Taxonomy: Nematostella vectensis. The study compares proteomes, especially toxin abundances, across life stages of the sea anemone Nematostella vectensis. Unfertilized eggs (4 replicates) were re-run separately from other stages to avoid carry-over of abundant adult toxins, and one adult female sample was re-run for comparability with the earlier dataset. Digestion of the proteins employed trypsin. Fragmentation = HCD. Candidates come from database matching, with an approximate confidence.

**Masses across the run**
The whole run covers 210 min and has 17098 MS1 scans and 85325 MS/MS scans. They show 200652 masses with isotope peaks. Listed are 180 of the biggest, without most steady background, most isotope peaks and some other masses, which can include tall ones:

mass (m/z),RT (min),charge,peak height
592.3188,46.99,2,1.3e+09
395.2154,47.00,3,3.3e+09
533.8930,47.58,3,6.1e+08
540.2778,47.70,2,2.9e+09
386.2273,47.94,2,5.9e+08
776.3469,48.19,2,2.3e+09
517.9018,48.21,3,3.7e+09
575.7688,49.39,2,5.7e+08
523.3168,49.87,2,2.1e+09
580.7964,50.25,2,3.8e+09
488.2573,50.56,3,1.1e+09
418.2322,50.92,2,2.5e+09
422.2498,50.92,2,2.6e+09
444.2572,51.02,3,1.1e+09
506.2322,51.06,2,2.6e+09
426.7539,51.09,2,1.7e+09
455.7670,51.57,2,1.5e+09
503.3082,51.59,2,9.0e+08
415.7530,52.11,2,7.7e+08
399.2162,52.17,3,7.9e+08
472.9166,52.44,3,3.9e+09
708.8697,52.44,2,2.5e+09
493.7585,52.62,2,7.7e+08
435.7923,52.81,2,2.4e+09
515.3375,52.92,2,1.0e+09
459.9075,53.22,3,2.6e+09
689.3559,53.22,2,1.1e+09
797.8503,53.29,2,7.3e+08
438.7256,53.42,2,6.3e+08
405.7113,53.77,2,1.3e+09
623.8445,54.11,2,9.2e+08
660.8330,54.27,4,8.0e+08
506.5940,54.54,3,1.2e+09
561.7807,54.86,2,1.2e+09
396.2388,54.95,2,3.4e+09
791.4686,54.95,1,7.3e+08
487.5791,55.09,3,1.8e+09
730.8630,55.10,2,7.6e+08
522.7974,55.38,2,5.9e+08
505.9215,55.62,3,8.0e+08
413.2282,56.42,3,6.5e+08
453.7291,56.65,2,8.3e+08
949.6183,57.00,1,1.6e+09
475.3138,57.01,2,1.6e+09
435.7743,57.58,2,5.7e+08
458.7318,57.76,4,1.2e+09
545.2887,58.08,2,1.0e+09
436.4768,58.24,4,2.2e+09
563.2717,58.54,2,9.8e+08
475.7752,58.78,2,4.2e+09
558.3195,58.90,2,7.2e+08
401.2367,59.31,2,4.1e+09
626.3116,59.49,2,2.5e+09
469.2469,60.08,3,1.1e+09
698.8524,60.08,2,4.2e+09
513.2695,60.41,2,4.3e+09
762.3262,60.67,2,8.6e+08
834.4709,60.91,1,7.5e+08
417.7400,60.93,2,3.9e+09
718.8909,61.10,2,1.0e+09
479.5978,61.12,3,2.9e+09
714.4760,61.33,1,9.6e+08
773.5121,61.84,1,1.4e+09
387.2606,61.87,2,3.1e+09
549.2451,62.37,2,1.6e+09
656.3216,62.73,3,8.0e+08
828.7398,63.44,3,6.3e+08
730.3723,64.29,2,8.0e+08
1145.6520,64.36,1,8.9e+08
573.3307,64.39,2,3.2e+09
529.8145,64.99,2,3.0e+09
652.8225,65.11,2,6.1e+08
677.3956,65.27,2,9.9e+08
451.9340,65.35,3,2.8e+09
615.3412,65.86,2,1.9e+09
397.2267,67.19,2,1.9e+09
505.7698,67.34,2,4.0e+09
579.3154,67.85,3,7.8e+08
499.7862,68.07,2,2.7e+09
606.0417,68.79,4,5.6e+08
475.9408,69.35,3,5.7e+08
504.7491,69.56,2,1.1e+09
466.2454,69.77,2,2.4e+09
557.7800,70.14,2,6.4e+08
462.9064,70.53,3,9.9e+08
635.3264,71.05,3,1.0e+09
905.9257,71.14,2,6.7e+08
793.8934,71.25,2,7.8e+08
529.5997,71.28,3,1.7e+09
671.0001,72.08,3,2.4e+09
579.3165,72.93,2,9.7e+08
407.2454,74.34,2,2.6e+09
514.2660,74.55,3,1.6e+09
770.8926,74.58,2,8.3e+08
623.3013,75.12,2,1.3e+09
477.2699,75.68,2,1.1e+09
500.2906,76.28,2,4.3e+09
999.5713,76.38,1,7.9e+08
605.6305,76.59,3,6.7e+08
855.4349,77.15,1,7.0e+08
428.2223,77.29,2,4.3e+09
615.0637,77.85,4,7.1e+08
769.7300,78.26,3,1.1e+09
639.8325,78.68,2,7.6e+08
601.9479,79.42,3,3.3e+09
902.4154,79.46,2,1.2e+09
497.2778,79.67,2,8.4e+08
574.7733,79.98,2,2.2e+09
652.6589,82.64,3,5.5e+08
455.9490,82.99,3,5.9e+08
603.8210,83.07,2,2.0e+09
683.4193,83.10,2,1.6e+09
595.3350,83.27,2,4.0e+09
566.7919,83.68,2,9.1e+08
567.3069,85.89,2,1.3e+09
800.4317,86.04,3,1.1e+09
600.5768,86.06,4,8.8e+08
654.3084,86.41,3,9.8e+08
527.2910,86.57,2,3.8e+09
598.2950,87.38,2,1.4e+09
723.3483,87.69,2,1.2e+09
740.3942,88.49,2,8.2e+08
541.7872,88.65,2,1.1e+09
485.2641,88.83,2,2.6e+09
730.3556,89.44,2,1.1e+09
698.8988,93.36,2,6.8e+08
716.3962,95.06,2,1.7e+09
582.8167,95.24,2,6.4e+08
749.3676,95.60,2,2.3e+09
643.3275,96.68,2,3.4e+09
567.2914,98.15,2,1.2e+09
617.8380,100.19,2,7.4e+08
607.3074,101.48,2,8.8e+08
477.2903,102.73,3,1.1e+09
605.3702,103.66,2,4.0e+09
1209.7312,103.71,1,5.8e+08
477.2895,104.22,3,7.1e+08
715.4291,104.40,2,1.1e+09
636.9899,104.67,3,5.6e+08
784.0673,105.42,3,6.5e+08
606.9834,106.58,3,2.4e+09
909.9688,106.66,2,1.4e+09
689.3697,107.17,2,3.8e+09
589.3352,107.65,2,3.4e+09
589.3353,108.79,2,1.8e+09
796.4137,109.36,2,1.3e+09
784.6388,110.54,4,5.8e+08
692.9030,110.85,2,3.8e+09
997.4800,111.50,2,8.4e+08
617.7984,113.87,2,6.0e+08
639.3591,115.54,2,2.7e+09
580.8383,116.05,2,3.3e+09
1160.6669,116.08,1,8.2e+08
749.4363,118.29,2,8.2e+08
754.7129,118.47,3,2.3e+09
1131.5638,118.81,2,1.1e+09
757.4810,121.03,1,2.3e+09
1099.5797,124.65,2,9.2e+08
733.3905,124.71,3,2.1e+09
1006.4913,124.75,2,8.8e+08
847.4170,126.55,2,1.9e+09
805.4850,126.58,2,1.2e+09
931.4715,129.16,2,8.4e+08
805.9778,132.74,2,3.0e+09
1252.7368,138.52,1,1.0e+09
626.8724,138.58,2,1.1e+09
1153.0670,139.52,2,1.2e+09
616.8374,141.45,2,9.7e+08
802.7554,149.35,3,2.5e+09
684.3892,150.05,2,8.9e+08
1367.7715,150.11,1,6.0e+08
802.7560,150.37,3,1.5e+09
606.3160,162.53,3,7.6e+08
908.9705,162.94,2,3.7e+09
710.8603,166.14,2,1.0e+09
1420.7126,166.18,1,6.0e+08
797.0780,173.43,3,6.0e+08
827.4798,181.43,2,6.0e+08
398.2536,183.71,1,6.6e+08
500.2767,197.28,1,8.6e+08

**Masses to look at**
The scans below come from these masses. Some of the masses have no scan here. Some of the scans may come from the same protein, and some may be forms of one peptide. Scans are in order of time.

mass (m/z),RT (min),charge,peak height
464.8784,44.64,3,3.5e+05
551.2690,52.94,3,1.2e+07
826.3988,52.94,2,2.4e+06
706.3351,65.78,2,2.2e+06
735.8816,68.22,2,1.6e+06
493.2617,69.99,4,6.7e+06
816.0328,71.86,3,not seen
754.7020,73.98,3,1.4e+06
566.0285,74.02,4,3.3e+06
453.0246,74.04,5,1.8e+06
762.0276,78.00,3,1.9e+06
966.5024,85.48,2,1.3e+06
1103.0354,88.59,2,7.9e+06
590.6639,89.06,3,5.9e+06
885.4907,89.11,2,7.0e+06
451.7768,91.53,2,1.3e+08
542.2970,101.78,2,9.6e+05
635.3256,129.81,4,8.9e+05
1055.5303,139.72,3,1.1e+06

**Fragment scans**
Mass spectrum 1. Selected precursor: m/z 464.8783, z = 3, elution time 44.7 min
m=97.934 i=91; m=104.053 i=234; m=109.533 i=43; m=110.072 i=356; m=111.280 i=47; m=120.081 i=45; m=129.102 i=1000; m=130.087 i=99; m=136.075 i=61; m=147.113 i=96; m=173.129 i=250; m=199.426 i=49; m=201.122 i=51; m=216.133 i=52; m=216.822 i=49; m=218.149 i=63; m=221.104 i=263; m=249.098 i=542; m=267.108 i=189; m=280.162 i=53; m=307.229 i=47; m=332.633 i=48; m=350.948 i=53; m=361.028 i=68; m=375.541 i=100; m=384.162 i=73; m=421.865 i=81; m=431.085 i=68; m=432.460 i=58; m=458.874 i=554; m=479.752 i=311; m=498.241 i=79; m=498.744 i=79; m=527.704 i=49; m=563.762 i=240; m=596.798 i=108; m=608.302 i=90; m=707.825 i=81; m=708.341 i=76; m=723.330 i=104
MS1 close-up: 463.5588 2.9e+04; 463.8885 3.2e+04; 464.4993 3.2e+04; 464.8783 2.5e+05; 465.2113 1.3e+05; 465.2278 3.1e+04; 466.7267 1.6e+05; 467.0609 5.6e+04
Leading candidate: EHMGSKDDFQAK
Posterior probability: 99%
Peak assignments: y1 at 147.113, y2 at 218.149, y5 at 608.302, y6 at 723.330, y9 2+ at 498.241, y10 2+ at 563.762, y11 3+ at 421.865, b2 at 267.108, y1-H2O at 129.102, y1-NH3 at 130.087, y2-NH3 at 201.122, b2-H2O at 249.098, b7-H2O 2+ at 384.162, parent-H2O 3+ at 458.874, int SK at 216.133, immonium M at 104.053, immonium H at 110.072, immonium F at 120.081, y9 2+ 13C at 498.744

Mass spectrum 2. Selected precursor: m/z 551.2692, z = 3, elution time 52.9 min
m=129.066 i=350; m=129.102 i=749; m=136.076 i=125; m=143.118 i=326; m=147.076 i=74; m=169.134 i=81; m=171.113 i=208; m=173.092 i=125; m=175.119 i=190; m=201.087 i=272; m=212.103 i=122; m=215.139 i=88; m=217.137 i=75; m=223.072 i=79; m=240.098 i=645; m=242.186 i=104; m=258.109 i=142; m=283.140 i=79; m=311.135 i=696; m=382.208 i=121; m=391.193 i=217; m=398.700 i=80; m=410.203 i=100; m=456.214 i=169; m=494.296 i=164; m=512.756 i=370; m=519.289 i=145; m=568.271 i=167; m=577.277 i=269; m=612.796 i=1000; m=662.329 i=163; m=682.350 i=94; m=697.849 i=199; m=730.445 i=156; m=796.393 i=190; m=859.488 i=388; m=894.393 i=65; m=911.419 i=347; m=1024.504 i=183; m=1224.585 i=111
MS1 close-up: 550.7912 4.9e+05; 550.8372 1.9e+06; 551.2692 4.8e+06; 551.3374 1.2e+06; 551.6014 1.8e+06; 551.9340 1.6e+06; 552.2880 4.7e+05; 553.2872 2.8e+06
Leading candidate: EQAVAEIDNYKSER
Posterior probability: 99%
Peak assignments: y1 at 175.119, y3 at 391.193, y4 at 519.289, y5 at 682.350, y6 at 796.393, y6 2+ at 398.700, y7 at 911.419, y7 2+ at 456.214, y8 at 1024.504, y8 2+ at 512.756, y9 2+ at 577.277, y10 at 1224.585, y10 2+ at 612.796, y11 2+ at 662.329, y12 2+ at 697.849, b2 at 258.109, y7-NH3 at 894.393, y9-H2O 2+ at 568.271, b2-H2O at 240.098, b3-H2O at 311.135, b4-H2O at 410.203, int AV-CO at 143.118, int AV at 171.113, int AE-CO at 173.092, int AE at 201.087, immonium Y at 136.076

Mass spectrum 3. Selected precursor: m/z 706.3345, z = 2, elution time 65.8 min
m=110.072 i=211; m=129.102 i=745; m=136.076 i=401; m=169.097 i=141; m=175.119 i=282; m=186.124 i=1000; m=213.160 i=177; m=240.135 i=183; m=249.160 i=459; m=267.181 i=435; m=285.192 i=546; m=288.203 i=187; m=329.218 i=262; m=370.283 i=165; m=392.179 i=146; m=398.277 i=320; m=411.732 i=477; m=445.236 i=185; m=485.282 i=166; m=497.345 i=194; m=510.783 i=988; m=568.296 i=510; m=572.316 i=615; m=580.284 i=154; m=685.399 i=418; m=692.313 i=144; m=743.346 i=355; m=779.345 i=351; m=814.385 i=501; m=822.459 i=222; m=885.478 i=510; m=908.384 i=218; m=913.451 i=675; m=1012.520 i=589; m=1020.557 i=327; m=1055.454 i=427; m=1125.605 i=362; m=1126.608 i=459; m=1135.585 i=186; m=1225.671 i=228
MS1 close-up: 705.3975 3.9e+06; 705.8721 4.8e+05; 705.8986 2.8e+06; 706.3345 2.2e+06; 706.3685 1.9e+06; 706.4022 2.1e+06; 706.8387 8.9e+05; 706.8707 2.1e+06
Leading candidate: ISGVFESGSVGGC[+57.0215]R
Posterior probability: 90%
Peak assignments: y1 at 175.119, y7 at 692.313, y8 at 779.345, y9 at 908.384, y10 at 1055.454, b3-H2O at 240.135
Probably mixed in: YIDPTHISPNVR, charge 2, m/z 706.37; its peaks: b3 at 392.179, y4 at 485.282, y5 at 572.316, y6 at 685.399, y7 at 822.459, y9 at 1020.557, y10 at 1135.585

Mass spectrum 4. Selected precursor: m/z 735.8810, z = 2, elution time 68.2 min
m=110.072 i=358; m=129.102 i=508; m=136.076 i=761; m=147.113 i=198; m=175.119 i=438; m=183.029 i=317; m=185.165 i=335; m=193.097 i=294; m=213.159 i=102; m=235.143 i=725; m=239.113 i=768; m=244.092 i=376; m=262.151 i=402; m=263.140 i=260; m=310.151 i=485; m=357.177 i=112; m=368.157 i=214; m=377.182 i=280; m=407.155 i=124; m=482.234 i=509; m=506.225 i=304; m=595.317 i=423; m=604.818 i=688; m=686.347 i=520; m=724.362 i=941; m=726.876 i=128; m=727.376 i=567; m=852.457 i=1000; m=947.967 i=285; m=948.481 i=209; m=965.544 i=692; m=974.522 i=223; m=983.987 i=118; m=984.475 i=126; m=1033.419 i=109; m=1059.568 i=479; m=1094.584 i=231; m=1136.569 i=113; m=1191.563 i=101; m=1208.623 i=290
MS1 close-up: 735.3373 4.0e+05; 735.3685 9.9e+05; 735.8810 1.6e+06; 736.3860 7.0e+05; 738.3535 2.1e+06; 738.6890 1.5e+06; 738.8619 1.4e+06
Leading candidate: VYNELKELGYSR
Posterior probability: 99%
Peak assignments: y1 at 175.119, y2 at 262.151, y4 at 482.234, y5 at 595.317, y6 at 724.362, y7 at 852.457, y8 at 965.544, y9 at 1094.584, y10 at 1208.623, y10 2+ at 604.818, y11 2+ at 686.347, b2 at 263.140, b3 at 377.182, b4 at 506.225, a2 at 235.143, parent-H2O 2+ at 726.876, parent-NH3 2+ at 727.376, int NE at 244.092, int NEL at 357.177, int YNE at 407.155, immonium Y at 136.076

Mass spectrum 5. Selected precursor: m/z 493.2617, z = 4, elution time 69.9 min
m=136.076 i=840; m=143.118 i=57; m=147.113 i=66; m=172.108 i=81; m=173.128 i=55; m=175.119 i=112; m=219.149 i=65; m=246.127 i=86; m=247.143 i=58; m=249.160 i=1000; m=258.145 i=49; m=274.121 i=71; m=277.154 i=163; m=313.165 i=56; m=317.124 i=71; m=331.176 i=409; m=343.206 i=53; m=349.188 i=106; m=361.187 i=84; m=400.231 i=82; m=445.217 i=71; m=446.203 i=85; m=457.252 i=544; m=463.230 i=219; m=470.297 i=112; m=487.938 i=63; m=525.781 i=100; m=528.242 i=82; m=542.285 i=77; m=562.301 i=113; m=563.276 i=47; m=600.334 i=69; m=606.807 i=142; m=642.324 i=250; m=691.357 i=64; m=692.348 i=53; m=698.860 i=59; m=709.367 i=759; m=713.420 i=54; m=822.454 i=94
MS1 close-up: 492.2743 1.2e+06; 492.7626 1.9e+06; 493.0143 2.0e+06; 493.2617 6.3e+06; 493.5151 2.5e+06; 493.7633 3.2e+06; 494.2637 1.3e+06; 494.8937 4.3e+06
Leading candidate: INKEHTVLDFGSGLGGPAR with an M+2 precursor
Posterior probability: 75%
Also possible: IN[+0.9840]KEHTVLDFGSGLGGPAR with an M+1 precursor, 5%; anything else, 20%
Either deamidation, or the instrument picked a heavier isotope.
Peak assignments for the first candidate: y1 at 175.119, y3 at 343.206, y3 2+ at 172.108, y4 at 400.231, y5 at 457.252, b7 at 822.454, b9 2+ at 525.781, y6-NH3 2+ at 277.154, y8-NH3 2+ at 349.188, int SGL at 258.145

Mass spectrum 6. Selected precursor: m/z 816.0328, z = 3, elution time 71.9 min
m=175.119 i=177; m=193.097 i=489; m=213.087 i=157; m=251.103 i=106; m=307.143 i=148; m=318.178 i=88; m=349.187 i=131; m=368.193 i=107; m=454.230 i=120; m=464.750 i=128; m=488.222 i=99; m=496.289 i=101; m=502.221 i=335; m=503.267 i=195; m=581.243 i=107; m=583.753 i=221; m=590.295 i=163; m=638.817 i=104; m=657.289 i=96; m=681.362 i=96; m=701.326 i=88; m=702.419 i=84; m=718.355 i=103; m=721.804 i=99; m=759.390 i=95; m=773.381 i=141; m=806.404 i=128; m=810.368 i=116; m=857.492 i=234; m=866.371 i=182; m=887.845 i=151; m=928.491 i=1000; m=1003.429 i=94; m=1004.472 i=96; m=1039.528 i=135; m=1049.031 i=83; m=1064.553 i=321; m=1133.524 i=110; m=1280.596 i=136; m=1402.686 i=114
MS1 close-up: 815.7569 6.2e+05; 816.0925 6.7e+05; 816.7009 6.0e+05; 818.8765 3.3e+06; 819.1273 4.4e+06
Leading candidate: RGHDDLGDHYFEC[+57.0215]GDLNNALK
Posterior probability: 90%
Peak assignments: y9 at 1004.472, y10 at 1133.524, y11 at 1280.596, b5 at 581.243, b8 at 866.371, b9 at 1003.429, b9 2+ at 502.221, b10 2+ at 583.753, b11 2+ at 657.289, b12 2+ at 721.804, b15 2+ at 887.845, parent-NH3 3+ at 810.368

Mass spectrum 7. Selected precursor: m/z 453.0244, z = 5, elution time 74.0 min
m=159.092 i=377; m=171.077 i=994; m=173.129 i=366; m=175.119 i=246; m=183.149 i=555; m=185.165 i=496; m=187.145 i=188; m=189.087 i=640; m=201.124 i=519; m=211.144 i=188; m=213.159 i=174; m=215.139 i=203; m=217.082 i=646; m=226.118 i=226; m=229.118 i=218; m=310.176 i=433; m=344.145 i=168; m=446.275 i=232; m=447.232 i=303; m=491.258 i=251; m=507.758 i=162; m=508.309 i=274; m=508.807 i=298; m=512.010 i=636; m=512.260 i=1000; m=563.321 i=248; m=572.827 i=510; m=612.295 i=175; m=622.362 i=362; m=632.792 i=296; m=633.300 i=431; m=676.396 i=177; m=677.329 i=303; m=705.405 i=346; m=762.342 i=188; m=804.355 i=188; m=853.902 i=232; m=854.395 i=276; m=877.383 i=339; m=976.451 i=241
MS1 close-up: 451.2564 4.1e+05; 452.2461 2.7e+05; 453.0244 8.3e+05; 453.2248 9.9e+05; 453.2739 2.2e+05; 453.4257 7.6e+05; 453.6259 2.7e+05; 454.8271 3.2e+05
Leading candidate: TDPLKVEDVC[+57.0215]KVDEWHYK
Posterior probability: 99%
Peak assignments: y2 at 310.176, y3 at 447.232, y6 at 877.383, y7 at 976.451, y9 2+ at 632.792, y12 2+ at 804.355, y13 2+ at 853.902, y14 3+ at 612.295, b2 at 217.082, a2 at 189.087, int VED at 344.145, immonium W at 159.092

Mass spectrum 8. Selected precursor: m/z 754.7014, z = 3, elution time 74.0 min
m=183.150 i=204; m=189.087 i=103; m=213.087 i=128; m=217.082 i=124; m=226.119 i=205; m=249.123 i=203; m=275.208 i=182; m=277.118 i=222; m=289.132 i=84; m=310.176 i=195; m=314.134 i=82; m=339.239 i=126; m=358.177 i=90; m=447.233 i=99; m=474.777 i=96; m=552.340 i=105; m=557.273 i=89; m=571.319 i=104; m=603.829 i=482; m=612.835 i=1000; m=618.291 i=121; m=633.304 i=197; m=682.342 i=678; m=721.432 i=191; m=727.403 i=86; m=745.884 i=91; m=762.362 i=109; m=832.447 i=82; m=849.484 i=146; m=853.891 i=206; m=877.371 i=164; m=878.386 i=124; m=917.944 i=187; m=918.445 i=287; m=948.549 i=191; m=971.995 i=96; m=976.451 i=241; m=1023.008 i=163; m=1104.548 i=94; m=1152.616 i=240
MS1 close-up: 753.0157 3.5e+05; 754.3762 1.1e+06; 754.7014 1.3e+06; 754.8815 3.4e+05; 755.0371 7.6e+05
Leading candidate: TDPLKVEDVC[+57.0215]KVDEWHYK with an M+1 precursor
Posterior probability: 99%
Peak assignments: y2 at 310.176, y3 at 447.233, y4 at 633.304, y5 at 762.362, y6 at 877.371, y7 at 976.451, y8 at 1104.548, y13 2+ at 853.891, y14 2+ at 917.944, y16 2+ at 1023.008, y16 3+ at 682.342, b2 at 217.082, b3 at 314.134, a2 at 189.087, int PLK at 339.239, y14 2+ 13C at 918.445

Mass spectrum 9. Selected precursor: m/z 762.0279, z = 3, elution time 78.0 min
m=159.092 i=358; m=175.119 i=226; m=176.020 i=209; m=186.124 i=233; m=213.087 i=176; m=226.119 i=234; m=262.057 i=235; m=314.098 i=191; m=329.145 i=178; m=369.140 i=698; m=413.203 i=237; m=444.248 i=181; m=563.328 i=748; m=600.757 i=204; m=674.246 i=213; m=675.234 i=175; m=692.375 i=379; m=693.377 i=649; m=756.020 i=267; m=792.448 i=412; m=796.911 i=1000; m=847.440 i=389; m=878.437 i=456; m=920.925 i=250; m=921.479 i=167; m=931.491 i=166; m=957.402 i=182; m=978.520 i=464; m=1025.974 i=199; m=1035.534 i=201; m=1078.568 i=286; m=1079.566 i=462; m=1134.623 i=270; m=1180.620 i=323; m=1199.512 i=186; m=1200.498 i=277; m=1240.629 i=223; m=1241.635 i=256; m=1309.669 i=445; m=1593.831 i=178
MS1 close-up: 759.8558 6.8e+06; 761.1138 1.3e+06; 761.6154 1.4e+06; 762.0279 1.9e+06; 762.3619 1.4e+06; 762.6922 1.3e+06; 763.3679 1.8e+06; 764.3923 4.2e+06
Leading candidate: QSDMETPSVETTWVETTSKK
Posterior probability: 90%
Peak assignments: y6 at 693.377, y7 at 792.448, y8 at 978.520, y9 at 1079.566, y10 at 1180.620, y11 at 1309.669, y14 2+ at 796.911, y15 2+ at 847.440, y18-H2O 2+ at 1025.974, b3-NH3 at 314.098, b6-H2O at 674.246, b6-NH3 at 675.234, b9-H2O at 957.402, parent-H2O 3+ at 756.020, int PSVE at 413.203, immonium W at 159.092

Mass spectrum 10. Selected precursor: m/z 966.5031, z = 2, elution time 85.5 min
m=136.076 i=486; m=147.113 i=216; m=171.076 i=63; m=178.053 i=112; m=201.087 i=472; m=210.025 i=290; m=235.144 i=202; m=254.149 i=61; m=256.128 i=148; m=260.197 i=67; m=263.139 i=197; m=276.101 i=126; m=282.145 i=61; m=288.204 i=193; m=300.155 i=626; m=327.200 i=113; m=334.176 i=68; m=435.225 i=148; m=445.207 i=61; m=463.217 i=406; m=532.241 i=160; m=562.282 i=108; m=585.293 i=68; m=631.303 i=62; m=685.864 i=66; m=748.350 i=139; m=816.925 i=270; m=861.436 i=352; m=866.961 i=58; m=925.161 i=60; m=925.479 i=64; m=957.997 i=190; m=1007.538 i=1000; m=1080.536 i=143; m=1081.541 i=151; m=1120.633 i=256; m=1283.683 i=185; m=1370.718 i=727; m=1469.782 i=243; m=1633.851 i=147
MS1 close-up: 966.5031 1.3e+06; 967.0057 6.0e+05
Leading candidate: EAVYVSYLPTKEEYIK
Posterior probability: 99%
Peak assignments: y1 at 147.113, y2 at 260.197, y8 at 1007.538, y9 at 1120.633, y10 at 1283.683, y11 at 1370.718, y11 2+ at 685.864, y12 at 1469.782, y13 2+ at 816.925, b2 at 201.087, b3 at 300.155, b4 at 463.217, b5 at 562.282, b3-H2O at 282.145, b4-H2O at 445.207, b6-H2O at 631.303, a4 at 435.225, parent-NH3 2+ at 957.997, int VY-CO at 235.144, int VY at 263.139, int PTK at 327.200, int AVY at 334.176, int PTKEEY at 748.350, immonium Y at 136.076

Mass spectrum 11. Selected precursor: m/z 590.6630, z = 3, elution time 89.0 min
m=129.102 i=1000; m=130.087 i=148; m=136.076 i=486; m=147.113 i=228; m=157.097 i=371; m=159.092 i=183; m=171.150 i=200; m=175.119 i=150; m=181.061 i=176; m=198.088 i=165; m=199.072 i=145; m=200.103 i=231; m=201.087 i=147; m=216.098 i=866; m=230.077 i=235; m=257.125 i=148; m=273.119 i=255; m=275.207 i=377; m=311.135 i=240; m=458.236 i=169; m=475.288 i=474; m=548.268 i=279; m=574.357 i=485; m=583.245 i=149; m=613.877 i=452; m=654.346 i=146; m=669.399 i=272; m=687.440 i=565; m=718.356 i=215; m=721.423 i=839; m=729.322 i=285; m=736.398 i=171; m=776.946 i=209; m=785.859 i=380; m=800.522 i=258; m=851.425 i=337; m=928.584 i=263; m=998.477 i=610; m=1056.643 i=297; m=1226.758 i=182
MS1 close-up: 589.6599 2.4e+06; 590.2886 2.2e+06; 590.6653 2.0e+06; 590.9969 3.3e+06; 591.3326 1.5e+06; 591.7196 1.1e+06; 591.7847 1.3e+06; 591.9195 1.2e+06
Leading candidate: [+42.0106]-ASQSQGIQQLLVAEKK
Posterior probability: 99%
Peak assignments: y1 at 147.113, y2 at 275.207, y4 at 475.288, y5 at 574.357, y6 at 687.440, y7 at 800.522, y8 at 928.584, y9 at 1056.643, y11 at 1226.758, y11 2+ at 613.877, y13 2+ at 721.423, b2 at 201.087, y1-H2O at 129.102, y1-NH3 at 130.087, y12-NH3 2+ at 669.399, y14-NH3 2+ at 776.946, b3-H2O at 311.135, b6-H2O at 583.245, int SQ-H2O at 198.088, int SQ at 216.098, int QQ at 257.125, int SQG at 273.119

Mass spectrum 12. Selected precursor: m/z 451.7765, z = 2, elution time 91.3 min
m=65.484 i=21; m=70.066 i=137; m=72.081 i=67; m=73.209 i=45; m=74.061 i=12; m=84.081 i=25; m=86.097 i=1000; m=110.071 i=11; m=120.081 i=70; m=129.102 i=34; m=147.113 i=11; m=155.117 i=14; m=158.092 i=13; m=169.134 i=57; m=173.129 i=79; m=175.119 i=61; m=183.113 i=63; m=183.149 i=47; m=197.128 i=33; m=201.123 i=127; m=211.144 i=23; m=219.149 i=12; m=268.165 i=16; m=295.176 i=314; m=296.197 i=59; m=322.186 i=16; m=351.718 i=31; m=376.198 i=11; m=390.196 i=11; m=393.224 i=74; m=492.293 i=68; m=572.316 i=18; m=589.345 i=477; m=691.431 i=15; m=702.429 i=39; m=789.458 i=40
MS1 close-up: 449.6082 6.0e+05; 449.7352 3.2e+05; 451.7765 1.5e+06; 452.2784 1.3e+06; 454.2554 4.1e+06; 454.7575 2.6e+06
Leading candidate: no reliable match

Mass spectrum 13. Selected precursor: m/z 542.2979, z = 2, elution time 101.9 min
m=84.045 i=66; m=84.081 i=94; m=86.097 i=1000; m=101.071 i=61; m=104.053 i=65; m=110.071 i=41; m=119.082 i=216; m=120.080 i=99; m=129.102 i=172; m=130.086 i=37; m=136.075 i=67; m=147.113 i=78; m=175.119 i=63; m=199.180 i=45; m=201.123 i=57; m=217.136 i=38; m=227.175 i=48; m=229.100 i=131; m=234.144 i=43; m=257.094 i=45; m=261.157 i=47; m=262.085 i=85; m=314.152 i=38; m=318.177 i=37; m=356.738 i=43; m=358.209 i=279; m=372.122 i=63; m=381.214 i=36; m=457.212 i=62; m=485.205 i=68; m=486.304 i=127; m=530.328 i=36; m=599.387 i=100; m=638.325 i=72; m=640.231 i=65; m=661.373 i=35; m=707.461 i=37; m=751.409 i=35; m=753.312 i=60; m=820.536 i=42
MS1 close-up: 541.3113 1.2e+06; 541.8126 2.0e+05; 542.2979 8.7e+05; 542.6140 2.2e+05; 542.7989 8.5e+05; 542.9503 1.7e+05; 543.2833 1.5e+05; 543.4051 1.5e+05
Leading candidate: C[+39.9949]LDLLKPGGK
Posterior probability: 75%
Also possible: anything else, 25%
Peak assignments: y1 at 147.113, y3 at 261.157, y4 at 358.209, y5 at 486.304, y6 at 599.387, y7 2+ at 356.738, b2 at 257.094, b3 at 372.122, b4 at 485.205, y1-H2O at 129.102, y1-NH3 at 130.086, a2 at 229.100, a4 at 457.212, int LL-CO at 199.180, int LL at 227.175, immonium K-NH3 at 84.081, immonium L/I at 86.097

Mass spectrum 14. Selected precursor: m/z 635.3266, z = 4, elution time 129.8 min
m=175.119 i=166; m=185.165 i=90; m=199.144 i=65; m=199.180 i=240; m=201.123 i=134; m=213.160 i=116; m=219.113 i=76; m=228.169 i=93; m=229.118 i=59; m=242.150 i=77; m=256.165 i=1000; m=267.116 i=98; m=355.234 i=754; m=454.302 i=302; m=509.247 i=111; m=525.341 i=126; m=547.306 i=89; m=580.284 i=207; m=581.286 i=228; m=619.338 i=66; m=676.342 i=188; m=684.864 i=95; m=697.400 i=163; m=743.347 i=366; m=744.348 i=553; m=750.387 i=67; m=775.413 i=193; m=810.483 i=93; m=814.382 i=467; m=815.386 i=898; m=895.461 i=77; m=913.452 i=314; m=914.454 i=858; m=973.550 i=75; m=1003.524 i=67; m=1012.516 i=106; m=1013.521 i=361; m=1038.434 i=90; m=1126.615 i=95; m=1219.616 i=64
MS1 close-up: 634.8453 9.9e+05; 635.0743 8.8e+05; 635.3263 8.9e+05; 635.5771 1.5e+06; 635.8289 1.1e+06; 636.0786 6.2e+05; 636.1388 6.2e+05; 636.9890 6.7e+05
Leading candidate: LLDDLKDNFMLDMYLAQHITK with an M+1 precursor
Posterior probability: 60%
Also possible: anything else, 40%
Peak assignments: y6 at 697.400, y7 at 810.483, y8 at 973.550, y10 at 1219.616, a2 at 199.180

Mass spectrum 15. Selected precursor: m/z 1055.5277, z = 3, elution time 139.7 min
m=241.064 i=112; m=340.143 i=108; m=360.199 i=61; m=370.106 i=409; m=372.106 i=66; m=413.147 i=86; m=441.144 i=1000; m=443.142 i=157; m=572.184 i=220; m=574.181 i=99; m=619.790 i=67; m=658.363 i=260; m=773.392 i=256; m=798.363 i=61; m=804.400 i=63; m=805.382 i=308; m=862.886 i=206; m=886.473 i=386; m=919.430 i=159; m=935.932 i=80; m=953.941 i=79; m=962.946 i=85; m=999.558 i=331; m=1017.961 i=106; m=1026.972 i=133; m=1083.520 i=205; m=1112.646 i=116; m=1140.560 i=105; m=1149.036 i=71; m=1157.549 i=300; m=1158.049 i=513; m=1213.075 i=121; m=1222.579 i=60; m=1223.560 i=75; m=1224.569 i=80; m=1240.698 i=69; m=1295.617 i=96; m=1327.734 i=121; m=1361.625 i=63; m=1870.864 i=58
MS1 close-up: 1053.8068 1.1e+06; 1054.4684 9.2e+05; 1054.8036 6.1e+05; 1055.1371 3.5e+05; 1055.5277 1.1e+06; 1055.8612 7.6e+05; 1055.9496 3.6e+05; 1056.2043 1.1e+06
Leading candidate: MAHAFNTTVHQLEDELSQLILDGQINAR
Posterior probability: 90%
Peak assignments: y3 at 360.199, y6 at 658.363, y7 at 773.392, y8 at 886.473, y9 at 999.558, y10 at 1112.646, y11 at 1240.698, y12 at 1327.734, b3 at 340.143, b11 2+ at 619.790, b14 2+ at 798.363, b15 2+ at 862.886, b16 2+ at 919.430, b17 2+ at 962.946, b18 2+ at 1026.972, b19 2+ at 1083.520, b17-H2O 2+ at 953.941, b18-H2O 2+ at 1017.961

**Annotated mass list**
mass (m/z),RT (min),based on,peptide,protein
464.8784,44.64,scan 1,EHMGSKDDFQAK,V-type proton ATPase subunit G (A7SP62)
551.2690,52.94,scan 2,EQAVAEIDNYKSER,V-type proton ATPase subunit G (A7SP62)
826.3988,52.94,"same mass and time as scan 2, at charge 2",EQAVAEIDNYKSER,V-type proton ATPase subunit G (A7SP62)
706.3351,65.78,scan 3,ISGVFESGSVGGC[+57.0215]R,phosphoethanolamine N-methyltransferase (A7SJF3)
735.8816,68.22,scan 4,VYNELKELGYSR,phosphoethanolamine N-methyltransferase (A7SJF3)
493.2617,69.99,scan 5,INKEHTVLDFGSGLGGPAR with an M+2 precursor (uncertain),"phosphoethanolamine N-methyltransferase (A7SJF3), if the peptide is right"
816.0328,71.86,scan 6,RGHDDLGDHYFEC[+57.0215]GDLNNALK,PCI domain-containing protein (A7SHI2)
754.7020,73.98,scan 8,TDPLKVEDVC[+57.0215]KVDEWHYK with an M+1 precursor,phosphoethanolamine N-methyltransferase (A7SJF3)
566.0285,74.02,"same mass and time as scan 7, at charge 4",TDPLKVEDVC[+57.0215]KVDEWHYK,phosphoethanolamine N-methyltransferase (A7SJF3)
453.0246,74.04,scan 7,TDPLKVEDVC[+57.0215]KVDEWHYK,phosphoethanolamine N-methyltransferase (A7SJF3)
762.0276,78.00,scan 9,QSDMETPSVETTWVETTSKK,PCI domain-containing protein (A7SHI2)
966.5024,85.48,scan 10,EAVYVSYLPTKEEYIK,phosphoethanolamine N-methyltransferase (A7SJF3)
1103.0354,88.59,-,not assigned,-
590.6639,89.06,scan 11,[+42.0106]-ASQSQGIQQLLVAEKK,V-type proton ATPase subunit G (A7SP62)
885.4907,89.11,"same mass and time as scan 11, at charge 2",[+42.0106]-ASQSQGIQQLLVAEKK,V-type proton ATPase subunit G (A7SP62)
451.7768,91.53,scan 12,not assigned,-
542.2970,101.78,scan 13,C[+39.9949]LDLLKPGGK (uncertain),"phosphoethanolamine N-methyltransferase (A7SJF3), if the peptide is right"
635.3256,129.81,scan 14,LLDDLKDNFMLDMYLAQHITK with an M+1 precursor (uncertain),"PCI domain-containing protein (A7SHI2), if the peptide is right"
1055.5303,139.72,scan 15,MAHAFNTTVHQLEDELSQLILDGQINAR,PCI domain-containing protein (A7SHI2)

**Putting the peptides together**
- Scans 1, 2 and 11: 3 peptides of V-type proton ATPase subunit G (NEMVEDRAFT_v1g191954, A7SP62). These scans cover residues 2-17, 38-51 and 61-72 of its 117 residues.
- Scans 3, 4, 7, 8 and 10: 4 peptides of phosphoethanolamine N-methyltransferase (NEMVEDRAFT_v1g245654, A7SJF3). These scans cover residues 21-50, 187-202 and 258-271 of its 278 residues. Scans 5 and 13 may belong here too.
- Scans 6, 9 and 15: 3 peptides of PCI domain-containing protein (NEMVEDRAFT_v1g189928, A7SHI2). These scans cover residues 104-123, 149-169 and 372-399 of its 466 residues. Scan 14 may belong here too.